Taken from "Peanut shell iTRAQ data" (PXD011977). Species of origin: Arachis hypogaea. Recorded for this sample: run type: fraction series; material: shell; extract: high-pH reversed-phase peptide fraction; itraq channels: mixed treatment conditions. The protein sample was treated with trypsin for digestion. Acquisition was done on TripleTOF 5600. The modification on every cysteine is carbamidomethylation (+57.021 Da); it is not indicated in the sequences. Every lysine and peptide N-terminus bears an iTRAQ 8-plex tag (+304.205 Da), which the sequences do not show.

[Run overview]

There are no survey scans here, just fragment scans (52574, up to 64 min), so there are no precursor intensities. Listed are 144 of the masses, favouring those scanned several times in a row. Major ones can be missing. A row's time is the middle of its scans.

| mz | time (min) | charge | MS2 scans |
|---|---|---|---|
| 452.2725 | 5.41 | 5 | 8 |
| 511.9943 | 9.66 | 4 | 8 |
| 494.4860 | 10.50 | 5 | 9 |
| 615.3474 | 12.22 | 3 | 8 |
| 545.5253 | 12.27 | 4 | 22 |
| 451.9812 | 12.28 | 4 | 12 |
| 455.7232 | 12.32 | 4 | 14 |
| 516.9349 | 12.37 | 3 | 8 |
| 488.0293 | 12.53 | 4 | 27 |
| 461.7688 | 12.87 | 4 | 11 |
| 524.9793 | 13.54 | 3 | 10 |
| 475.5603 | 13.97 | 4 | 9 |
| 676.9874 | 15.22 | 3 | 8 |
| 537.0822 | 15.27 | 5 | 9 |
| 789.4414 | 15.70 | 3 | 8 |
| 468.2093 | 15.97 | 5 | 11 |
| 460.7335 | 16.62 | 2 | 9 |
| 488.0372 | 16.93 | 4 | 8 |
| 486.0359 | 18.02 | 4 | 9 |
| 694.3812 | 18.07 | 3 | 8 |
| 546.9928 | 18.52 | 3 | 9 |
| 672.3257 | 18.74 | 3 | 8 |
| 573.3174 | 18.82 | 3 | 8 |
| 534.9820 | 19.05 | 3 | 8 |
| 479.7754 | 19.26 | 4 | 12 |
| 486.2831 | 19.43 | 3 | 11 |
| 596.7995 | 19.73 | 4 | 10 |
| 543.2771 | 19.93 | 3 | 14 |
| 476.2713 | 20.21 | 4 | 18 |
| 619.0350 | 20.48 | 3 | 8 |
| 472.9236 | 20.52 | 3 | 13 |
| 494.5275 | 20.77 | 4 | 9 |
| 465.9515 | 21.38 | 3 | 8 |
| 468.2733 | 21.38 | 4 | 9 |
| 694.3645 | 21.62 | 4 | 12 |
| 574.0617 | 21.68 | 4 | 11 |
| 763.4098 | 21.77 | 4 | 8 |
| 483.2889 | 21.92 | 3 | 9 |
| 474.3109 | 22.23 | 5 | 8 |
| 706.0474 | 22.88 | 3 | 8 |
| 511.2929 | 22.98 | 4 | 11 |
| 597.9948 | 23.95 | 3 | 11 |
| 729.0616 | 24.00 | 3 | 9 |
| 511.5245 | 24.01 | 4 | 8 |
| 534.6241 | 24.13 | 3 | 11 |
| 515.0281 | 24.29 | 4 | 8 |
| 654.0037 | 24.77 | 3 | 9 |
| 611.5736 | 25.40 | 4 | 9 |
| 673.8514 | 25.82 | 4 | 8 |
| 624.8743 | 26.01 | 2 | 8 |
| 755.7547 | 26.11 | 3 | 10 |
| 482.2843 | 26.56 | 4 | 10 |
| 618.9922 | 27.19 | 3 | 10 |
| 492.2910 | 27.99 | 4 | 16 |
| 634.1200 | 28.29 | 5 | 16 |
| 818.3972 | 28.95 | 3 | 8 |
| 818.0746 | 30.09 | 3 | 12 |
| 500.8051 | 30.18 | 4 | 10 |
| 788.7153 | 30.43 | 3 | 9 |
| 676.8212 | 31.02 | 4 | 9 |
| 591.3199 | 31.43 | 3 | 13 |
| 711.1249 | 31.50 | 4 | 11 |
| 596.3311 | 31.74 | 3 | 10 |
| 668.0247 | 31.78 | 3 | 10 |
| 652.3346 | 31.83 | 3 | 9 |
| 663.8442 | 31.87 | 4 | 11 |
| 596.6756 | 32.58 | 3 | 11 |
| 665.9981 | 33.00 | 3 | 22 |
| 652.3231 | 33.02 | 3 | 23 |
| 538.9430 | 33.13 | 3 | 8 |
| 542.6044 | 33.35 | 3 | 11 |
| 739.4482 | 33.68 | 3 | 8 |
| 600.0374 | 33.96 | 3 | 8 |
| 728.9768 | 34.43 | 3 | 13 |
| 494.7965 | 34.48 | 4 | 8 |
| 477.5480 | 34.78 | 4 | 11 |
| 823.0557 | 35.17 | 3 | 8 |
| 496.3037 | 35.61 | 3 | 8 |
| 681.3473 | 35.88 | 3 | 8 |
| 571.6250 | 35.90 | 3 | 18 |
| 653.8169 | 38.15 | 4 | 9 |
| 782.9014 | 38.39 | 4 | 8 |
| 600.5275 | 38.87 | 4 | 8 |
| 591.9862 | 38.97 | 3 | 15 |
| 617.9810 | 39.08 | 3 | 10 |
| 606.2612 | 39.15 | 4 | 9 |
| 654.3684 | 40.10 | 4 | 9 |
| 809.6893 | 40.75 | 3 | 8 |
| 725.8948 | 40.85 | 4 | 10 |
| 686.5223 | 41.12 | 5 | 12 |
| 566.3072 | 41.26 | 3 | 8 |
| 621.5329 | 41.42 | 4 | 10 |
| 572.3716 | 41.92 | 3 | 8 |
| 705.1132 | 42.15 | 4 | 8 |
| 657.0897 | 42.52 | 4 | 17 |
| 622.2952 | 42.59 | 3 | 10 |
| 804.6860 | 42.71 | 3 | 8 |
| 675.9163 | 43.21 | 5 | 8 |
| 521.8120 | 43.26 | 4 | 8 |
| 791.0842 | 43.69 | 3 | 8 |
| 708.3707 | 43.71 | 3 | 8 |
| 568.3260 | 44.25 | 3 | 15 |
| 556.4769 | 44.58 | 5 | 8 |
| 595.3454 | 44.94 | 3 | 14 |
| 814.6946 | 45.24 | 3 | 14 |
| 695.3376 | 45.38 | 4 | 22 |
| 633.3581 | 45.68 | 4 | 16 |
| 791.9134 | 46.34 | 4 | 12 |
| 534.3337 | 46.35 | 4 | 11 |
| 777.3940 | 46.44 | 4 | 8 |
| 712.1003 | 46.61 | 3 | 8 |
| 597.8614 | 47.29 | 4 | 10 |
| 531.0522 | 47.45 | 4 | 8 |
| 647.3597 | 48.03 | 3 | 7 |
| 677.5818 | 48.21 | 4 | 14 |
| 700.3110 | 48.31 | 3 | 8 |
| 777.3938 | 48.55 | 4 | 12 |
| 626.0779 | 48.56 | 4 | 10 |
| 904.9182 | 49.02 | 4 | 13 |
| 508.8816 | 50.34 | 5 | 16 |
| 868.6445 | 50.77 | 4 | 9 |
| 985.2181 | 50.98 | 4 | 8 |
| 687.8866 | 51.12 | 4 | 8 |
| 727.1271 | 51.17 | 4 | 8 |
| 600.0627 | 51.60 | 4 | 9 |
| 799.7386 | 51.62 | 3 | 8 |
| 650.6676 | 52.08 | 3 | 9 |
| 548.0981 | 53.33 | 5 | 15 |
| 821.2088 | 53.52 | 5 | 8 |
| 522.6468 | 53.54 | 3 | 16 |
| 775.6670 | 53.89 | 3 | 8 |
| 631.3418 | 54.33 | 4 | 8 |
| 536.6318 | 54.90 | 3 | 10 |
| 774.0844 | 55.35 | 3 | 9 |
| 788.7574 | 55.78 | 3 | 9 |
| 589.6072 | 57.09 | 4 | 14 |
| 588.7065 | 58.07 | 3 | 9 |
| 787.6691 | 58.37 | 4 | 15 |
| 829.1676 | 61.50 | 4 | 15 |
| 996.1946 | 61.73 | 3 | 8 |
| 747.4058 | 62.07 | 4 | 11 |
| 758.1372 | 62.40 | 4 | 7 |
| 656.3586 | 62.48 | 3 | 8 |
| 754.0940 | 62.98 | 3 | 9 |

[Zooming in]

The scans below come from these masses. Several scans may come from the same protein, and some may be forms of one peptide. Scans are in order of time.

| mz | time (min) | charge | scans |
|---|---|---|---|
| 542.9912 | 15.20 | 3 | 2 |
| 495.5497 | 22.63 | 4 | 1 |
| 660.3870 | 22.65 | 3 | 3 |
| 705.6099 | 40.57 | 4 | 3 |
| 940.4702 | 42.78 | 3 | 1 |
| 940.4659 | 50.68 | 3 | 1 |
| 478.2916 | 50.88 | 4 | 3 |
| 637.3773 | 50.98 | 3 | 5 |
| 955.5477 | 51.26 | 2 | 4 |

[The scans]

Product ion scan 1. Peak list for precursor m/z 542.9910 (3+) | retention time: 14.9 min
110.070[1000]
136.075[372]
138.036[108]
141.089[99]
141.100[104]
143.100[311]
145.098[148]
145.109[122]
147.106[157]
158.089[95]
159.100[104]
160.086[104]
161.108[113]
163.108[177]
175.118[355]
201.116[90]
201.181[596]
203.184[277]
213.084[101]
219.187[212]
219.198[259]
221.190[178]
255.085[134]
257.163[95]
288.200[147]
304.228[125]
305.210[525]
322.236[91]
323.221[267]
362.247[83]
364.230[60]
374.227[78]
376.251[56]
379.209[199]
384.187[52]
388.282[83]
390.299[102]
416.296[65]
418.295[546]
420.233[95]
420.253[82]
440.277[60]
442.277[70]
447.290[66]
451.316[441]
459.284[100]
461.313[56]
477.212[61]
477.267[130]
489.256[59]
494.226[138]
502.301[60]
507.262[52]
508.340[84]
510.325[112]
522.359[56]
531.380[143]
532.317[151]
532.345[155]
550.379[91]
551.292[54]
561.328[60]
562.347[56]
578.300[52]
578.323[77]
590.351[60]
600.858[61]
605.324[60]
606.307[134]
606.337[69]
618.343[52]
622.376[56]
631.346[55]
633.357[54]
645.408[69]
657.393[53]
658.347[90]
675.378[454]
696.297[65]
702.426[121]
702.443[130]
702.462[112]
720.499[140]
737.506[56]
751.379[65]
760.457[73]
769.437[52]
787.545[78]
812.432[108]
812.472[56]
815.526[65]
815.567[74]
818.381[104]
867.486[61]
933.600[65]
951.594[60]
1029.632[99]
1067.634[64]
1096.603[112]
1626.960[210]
First choice: LLGGGLHNSTVVR (99%)
What each peak is:
175.118  y1
561.328  y5
675.378  y6
812.432  y7
418.295  b1
531.380  b2
702.443  b5
815.526  b6
257.163  y2-NH3
658.347  y6-NH3
390.299  a1
1626.960  precursor
110.070  Imm-H
305.210  cleaved tag

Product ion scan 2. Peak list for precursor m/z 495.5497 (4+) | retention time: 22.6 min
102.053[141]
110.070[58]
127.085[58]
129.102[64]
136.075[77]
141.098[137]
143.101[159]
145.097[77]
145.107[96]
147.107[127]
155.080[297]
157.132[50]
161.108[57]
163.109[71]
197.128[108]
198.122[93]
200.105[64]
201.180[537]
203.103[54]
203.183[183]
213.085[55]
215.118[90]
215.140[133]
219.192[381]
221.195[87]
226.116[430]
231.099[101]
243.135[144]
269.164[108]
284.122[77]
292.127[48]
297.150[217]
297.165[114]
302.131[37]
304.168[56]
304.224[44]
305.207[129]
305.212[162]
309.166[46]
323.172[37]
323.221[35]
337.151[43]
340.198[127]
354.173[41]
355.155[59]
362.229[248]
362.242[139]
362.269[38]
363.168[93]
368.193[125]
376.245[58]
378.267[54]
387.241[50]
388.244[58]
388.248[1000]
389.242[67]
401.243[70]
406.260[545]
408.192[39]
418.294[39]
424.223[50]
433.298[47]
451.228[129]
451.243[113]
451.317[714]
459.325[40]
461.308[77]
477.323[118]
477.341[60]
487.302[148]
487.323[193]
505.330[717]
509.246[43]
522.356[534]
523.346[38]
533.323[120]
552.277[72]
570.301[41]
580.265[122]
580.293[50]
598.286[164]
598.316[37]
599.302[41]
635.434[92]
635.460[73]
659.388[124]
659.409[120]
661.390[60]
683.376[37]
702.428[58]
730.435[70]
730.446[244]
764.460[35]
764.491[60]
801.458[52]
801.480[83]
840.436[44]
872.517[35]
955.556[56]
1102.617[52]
First choice: TVPGAAATEIELAK (99%)
What each peak is:
451.317  y1
522.356  y2
635.434  y3
764.491  y4
406.260  b1
505.330  b2
659.409  b4
730.435  b5
801.480  b6
872.517  b7
1102.617  b9
487.323  b2-H2O
955.556  b8-H2O
378.267  a1
477.341  a2
200.105  internal GAA
368.193  internal PGAAA
305.212  cleaved tag

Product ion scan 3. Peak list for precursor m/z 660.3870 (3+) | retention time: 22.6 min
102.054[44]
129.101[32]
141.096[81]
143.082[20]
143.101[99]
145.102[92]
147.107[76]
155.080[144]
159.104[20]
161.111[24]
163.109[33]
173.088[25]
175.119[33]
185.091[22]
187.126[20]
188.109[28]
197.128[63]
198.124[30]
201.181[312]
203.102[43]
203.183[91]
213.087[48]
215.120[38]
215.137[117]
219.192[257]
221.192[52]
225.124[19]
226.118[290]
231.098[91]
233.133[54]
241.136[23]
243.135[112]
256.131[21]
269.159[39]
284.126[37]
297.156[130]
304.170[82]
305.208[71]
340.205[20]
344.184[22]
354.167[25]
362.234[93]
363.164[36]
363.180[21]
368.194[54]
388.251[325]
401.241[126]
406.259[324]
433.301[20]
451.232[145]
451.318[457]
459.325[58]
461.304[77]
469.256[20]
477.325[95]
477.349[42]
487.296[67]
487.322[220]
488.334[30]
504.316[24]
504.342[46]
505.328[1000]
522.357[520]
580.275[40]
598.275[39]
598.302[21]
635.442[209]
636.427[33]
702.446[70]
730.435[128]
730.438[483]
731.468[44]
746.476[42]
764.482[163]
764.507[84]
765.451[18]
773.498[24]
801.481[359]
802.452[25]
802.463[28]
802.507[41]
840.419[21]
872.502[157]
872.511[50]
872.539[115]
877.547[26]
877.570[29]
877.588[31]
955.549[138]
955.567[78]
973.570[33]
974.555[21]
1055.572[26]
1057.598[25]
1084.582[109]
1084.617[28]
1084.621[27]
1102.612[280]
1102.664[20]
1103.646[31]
Same neutral mass as scan 2, in a different charge state and at about the same time. Recurring here: that scan's b5, b6, b7, b9, y1, y2, y3 and y4.
First choice: TVPGAAATEIELAK (99%)
What each peak is:
451.318  y1
522.357  y2
635.442  y3
764.482  y4
877.570  y5
406.259  b1
505.328  b2
730.438  b5
801.481  b6
872.511  b7
973.570  b8
1102.612  b9
504.342  y2-H2O
746.476  y4-H2O
487.322  b2-H2O
955.549  b8-H2O
1084.582  b9-H2O
477.325  a2
702.446  a5
143.082  internal AA
197.128  internal VP
203.102  internal TE-CO
213.087  internal TE-H2O
215.137  internal EI-CO
225.124  internal EI-H2O
226.118  internal PGA
231.098  internal TE
243.135  internal EI
297.156  internal PGAA
344.184  internal TEI
368.194  internal PGAAA
102.054  Imm-E

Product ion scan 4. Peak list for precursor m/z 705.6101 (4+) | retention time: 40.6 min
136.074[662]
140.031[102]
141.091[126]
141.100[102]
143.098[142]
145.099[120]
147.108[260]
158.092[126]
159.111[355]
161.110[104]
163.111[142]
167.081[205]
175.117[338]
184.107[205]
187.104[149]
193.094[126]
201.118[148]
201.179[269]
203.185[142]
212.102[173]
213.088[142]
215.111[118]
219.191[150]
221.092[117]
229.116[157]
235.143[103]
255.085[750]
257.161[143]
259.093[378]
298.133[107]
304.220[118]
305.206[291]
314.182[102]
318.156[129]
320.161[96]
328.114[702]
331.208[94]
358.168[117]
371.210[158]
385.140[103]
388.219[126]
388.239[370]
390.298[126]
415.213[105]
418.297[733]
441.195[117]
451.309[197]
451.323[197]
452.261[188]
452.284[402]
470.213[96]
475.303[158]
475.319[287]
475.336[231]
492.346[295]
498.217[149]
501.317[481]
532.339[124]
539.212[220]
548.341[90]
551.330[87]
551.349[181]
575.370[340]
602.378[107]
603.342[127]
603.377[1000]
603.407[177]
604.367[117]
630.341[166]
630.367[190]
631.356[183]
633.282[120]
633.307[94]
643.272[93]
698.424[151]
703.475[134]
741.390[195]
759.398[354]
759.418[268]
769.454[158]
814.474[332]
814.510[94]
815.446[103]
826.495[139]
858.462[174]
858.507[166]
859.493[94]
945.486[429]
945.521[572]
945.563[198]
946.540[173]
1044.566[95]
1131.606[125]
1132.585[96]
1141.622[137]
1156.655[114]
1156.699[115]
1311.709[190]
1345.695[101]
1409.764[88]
First choice: LGQPNPDDLGYVDSVSVEEIGGVR (99%)
What each peak is:
175.117  y1
331.208  y3
501.317  y5
630.367  y6
759.398  y7
858.462  y8
945.486  y9
1044.566  y10
1131.606  y11
1345.695  y13
418.297  b1
475.319  b2
603.377  b3
814.474  b5
158.092  y1-NH3
257.161  y2-NH3
314.182  y3-NH3
371.210  y4-NH3
741.390  y7-H2O
390.298  a1
320.161  internal GYV
328.114  internal PDD
441.195  internal PDDL
498.217  internal PDDLG
539.212  internal PNPDD
136.074  Imm-Y

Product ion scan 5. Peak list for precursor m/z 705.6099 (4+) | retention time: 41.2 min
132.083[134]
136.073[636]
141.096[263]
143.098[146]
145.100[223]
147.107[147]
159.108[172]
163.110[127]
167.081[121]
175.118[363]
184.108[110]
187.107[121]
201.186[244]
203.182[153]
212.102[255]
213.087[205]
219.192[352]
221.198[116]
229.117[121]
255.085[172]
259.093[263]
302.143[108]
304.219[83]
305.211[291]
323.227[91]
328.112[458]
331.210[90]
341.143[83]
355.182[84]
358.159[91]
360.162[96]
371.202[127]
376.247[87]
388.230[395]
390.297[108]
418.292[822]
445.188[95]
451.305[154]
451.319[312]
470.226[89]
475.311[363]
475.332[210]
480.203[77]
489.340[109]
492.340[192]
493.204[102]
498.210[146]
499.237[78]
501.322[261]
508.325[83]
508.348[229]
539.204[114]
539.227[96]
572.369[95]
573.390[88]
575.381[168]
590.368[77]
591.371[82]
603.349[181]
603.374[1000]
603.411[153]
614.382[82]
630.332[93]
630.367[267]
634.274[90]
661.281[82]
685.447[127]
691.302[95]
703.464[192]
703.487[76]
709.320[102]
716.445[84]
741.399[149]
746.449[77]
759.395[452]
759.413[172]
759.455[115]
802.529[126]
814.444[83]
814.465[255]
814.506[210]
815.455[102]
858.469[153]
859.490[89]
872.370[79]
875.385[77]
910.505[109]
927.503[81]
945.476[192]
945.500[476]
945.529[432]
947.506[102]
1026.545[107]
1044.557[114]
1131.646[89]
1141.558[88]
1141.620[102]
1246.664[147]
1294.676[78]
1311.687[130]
The same precursor as scan 4. The peaks in common include scan 4's y1, y3, y5, y6, y7, y8, y9 and y10.
First choice: LGQPNPDDLGYVDSVSVEEIGGVR (99%)
What each peak is:
175.118  y1
331.210  y3
388.230  y4
501.322  y5
630.367  y6
759.395  y7
858.469  y8
945.500  y9
1044.557  y10
418.292  b1
475.311  b2
603.374  b3
814.465  b5
1026.545  b7
1141.558  b8
1311.687  b10
371.202  y4-NH3
741.399  y7-H2O
927.503  y9-H2O
1294.676  b10-NH3
390.297  a1
575.381  a3
328.112  internal PDD
358.159  internal VEE
445.188  internal SVEE
539.204  internal PNPDD
661.281  internal PDDLGY
136.073  Imm-Y
305.211  cleaved tag

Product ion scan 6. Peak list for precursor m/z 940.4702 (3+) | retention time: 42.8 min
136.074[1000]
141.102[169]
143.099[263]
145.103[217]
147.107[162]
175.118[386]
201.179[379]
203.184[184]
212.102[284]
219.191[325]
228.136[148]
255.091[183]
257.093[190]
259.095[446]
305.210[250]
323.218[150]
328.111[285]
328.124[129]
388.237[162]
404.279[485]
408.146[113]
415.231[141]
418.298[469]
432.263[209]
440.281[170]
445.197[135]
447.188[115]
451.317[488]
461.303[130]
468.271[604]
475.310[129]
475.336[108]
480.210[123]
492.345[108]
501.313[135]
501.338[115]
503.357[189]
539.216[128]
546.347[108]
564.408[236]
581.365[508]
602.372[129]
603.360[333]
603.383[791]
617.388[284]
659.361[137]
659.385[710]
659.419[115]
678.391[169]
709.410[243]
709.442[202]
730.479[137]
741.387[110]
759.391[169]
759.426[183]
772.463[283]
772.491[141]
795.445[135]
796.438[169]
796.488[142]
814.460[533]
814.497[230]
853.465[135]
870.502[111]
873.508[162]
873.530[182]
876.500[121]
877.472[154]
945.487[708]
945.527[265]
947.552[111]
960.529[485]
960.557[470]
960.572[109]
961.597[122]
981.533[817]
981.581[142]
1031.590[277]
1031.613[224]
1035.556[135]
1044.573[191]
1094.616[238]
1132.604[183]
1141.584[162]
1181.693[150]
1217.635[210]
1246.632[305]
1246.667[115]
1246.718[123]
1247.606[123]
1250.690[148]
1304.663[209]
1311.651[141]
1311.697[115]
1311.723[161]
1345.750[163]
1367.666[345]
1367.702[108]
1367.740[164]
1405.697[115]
The same neutral mass as scan 5, in a different charge state, but 2 min later. Recurring here: that scan's b8, b10, y1, y4, y5, y7, y9 and y10.
First choice: LGQPNPDDLGYVDSVSVEEIGGVR (99%)
What each peak is:
175.118  y1
388.237  y4
501.313  y5
759.391  y7
945.487  y9
1044.573  y10
1246.632  y12
418.298  b1
475.310  b2
603.383  b3
814.460  b5
1141.584  b8
1311.697  b10
741.387  y7-H2O
228.136  internal IGG
445.197  internal SVEE
136.074  Imm-Y

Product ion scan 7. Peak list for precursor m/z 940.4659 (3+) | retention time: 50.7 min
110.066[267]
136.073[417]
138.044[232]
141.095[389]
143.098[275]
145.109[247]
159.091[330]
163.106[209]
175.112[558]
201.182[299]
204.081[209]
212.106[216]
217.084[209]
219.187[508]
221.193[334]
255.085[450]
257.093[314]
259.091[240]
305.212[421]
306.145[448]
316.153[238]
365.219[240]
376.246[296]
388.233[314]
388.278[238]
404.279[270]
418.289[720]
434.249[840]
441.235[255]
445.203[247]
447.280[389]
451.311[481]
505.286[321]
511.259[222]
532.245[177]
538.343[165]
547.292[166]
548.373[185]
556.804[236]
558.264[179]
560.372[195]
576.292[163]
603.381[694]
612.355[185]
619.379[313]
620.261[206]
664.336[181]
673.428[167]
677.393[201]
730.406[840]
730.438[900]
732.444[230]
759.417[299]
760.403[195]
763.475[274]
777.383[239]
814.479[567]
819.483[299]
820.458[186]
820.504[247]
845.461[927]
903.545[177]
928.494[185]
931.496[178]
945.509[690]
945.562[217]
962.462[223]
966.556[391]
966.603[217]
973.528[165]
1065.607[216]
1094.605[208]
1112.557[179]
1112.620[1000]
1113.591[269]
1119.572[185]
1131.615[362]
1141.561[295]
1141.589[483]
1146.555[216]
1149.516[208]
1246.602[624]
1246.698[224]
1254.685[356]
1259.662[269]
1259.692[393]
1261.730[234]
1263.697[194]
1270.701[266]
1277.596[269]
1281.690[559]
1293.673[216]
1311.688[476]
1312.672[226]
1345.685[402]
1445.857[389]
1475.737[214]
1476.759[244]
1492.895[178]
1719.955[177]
Same precursor as scan 6, but 8 min later. Shared peaks include scan 6's b3, b5, b8, b10, y4 and y9.
First choice: LGQPNPDDLGYVDSVSVEEIGGVR (90%)
What each peak is:
388.233  y4
759.417  y7
945.509  y9
1131.615  y11
1345.685  y13
603.381  b3
814.479  b5
1141.589  b8
1254.685  b9
1311.688  b10
612.355  y6-H2O
928.494  y9-NH3
1113.591  y11-H2O
1293.673  b10-H2O
136.073  Imm-Y
305.212  cleaved tag

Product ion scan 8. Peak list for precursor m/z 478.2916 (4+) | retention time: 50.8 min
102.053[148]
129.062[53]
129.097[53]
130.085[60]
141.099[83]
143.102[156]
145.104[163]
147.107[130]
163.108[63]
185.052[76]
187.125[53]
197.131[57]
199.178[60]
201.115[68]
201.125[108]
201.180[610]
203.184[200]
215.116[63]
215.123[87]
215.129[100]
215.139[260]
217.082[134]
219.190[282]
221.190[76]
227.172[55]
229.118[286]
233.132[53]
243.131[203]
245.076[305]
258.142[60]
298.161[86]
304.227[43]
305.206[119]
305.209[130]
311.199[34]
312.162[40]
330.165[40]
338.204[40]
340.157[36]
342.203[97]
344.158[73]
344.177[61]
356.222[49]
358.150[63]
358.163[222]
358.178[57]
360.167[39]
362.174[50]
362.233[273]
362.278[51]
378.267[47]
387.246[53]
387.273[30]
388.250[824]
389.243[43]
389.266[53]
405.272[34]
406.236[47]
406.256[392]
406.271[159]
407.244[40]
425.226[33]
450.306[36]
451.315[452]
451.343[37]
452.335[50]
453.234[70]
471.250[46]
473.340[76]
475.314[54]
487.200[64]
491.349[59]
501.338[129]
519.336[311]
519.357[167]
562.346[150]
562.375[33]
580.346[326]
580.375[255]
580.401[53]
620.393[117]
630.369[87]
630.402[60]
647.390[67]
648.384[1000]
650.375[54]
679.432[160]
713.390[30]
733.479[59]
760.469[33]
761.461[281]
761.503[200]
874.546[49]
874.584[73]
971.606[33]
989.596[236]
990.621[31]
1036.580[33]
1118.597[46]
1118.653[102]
First choice: TIEILDELVEK (99%)
What each peak is:
451.315  y1
580.346  y2
679.432  y3
1036.580  y6
406.256  b1
519.336  b2
648.384  b3
761.461  b4
874.546  b5
989.596  b6
1118.597  b7
562.346  y2-H2O
388.250  y4-NH3++
501.338  b2-H2O
630.369  b3-H2O
378.267  a1
491.349  a2
620.393  a3
102.053  Imm-E
305.209  cleaved tag

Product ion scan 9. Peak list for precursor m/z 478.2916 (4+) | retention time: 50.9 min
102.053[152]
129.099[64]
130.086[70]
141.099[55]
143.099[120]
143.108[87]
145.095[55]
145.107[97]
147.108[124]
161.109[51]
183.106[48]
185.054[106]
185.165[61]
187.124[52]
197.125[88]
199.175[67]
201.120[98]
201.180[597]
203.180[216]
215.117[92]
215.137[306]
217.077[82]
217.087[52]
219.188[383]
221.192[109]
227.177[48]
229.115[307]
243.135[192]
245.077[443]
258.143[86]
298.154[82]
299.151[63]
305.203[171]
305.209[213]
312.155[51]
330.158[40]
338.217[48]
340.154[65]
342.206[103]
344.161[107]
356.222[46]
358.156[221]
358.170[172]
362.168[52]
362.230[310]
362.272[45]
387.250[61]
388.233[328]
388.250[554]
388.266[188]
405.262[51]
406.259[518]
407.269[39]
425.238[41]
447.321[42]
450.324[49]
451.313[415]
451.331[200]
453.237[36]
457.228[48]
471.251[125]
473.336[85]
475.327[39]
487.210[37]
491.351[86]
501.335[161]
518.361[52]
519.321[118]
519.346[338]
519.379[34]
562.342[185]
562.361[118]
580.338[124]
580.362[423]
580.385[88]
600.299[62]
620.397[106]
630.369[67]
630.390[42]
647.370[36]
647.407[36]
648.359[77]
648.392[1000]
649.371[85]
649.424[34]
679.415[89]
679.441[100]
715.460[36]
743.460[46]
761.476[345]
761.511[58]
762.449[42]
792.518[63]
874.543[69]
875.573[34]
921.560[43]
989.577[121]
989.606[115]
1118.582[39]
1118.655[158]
The same precursor as scan 8 and at about the same time. Recurring here: that scan's b1, b2, b3, b4, b5, b6, y1 and y3.
First choice: TIEILDELVEK (99%)
What each peak is:
451.313  y1
580.362  y2
679.441  y3
792.518  y4
921.560  y5
406.259  b1
519.346  b2
648.392  b3
761.476  b4
874.543  b5
989.577  b6
562.342  y2-H2O
388.250  y4-NH3++
501.335  b2-H2O
630.369  b3-H2O
743.460  b4-H2O
491.351  a2
620.397  a3
342.206  internal ILD
356.222  internal IEI
457.228  internal DELV

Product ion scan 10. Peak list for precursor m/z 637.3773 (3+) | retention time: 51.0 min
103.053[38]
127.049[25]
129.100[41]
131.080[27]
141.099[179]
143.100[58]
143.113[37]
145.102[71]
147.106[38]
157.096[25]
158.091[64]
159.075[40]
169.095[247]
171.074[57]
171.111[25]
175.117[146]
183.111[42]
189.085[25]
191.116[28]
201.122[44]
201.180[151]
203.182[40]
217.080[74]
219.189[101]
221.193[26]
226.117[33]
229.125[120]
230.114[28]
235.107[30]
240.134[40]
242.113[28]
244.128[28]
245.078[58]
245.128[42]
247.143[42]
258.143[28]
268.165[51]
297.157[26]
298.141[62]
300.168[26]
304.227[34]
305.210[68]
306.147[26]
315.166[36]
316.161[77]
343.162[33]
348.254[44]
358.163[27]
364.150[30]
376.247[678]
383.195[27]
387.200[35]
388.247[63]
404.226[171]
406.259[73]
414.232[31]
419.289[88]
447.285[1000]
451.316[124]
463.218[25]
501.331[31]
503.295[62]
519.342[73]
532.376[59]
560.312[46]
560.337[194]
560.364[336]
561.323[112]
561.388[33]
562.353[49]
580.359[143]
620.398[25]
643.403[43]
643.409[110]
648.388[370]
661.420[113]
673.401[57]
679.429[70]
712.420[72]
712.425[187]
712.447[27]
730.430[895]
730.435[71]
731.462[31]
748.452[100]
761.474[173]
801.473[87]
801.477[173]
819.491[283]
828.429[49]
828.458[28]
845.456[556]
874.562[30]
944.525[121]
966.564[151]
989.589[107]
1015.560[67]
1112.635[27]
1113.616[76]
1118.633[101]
The same neutral mass as scan 8, at another charge and at about the same time. Shared peaks include that scan's b2, b3, b4, b5, b6, y1, y2 and y3.
First choice: TIEILDELVEK (90%)
What each peak is:
451.316  y1
580.359  y2
679.429  y3
406.259  b1
519.342  b2
648.388  b3
761.474  b4
874.562  b5
989.589  b6
1118.633  b7
562.353  y2-H2O
661.420  y3-H2O
388.247  y4-NH3++
501.331  b2-H2O
620.398  a3

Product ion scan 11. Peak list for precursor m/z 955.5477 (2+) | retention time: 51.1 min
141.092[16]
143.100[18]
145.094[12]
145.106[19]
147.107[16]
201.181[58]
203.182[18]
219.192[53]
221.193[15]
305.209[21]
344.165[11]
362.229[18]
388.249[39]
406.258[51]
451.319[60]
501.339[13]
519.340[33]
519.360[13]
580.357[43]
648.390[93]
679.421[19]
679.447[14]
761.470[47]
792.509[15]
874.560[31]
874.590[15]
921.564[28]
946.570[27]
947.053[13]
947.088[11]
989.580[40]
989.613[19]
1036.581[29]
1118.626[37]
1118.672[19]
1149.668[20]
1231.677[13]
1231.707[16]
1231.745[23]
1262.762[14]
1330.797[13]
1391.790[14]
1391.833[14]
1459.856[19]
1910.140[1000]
Same neutral mass as scan 10, in a different charge state and at about the same time. Recurring here: that scan's b3, b4, b5, b6, b7, y1, y2 and y3.
First choice: TIEILDELVEK (99%)
What each peak is:
451.319  y1
580.357  y2
679.421  y3
792.509  y4
921.564  y5
1036.581  y6
1149.668  y7
1262.762  y8
1391.790  y9
406.258  b1
519.340  b2
648.390  b3
761.470  b4
874.560  b5
989.580  b6
1118.626  b7
1231.707  b8
1330.797  b9
501.339  b2-H2O
946.570  precursor-H2O++
947.053  precursor-NH3++
1910.140  precursor

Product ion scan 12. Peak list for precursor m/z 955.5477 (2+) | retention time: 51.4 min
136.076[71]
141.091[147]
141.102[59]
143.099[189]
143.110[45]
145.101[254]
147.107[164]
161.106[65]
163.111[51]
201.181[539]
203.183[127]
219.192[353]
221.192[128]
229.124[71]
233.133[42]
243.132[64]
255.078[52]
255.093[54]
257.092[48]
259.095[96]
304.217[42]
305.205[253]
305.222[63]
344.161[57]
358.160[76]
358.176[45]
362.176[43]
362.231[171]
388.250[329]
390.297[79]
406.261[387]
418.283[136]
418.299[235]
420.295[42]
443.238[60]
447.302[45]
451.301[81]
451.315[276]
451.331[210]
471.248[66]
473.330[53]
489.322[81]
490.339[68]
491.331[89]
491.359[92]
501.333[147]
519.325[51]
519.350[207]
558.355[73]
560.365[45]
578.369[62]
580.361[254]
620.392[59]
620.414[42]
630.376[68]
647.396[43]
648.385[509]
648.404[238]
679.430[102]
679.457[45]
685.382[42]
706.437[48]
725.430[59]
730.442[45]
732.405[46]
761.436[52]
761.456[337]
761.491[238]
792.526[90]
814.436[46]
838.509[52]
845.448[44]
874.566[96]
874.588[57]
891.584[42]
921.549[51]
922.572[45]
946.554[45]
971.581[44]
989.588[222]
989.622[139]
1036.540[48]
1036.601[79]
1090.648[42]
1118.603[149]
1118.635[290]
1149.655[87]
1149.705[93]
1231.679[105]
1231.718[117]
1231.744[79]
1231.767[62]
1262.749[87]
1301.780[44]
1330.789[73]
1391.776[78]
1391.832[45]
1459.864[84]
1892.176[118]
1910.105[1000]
Same precursor as scan 11 and at about the same time. Shared peaks include that scan's y2, y3, y4, y5, y6, y7, y8 and y9.
First choice: TIEILDELVEK (99%)
What each peak is:
451.315  y1
580.361  y2
679.430  y3
792.526  y4
921.549  y5
1036.601  y6
1149.655  y7
1262.749  y8
1391.776  y9
406.261  b1
519.350  b2
648.385  b3
761.456  b4
874.566  b5
989.588  b6
1118.635  b7
1231.718  b8
1330.789  b9
501.333  b2-H2O
630.376  b3-H2O
971.581  b6-H2O
491.359  a2
620.392  a3
946.554  precursor-H2O++
358.160  internal LDE
471.248  internal EILD

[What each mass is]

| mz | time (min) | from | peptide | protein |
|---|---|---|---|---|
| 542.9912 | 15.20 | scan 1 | LLGGGLHNSTVVR | CCT-theta (A0A445B155) |
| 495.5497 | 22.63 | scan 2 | TVPGAAATEIELAK | CCT-theta (A0A445B155) |
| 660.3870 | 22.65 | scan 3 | TVPGAAATEIELAK | CCT-theta (A0A445B155) |
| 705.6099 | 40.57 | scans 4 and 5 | LGQPNPDDLGYVDSVSVEEIGGVR | CCT-theta (A0A445B155) |
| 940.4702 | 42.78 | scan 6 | LGQPNPDDLGYVDSVSVEEIGGVR | CCT-theta (A0A445B155) |
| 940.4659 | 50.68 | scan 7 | LGQPNPDDLGYVDSVSVEEIGGVR | CCT-theta (A0A445B155) |
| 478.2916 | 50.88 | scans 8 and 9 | TIEILDELVEK | CCT-theta (A0A445B155) |
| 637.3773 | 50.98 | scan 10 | TIEILDELVEK | CCT-theta (A0A445B155) |
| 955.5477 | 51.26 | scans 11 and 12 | TIEILDELVEK | CCT-theta (A0A445B155) |

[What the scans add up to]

- Scans 1, 2, 3, 4, 5, 6, 7, 8, 9, 10, 11 and 12: 4 peptides of CCT-theta (Ahy_A10g046958, A0A445B155). These scans cover residues 140-150, 211-223, 340-363 and 412-425 of its 547 residues.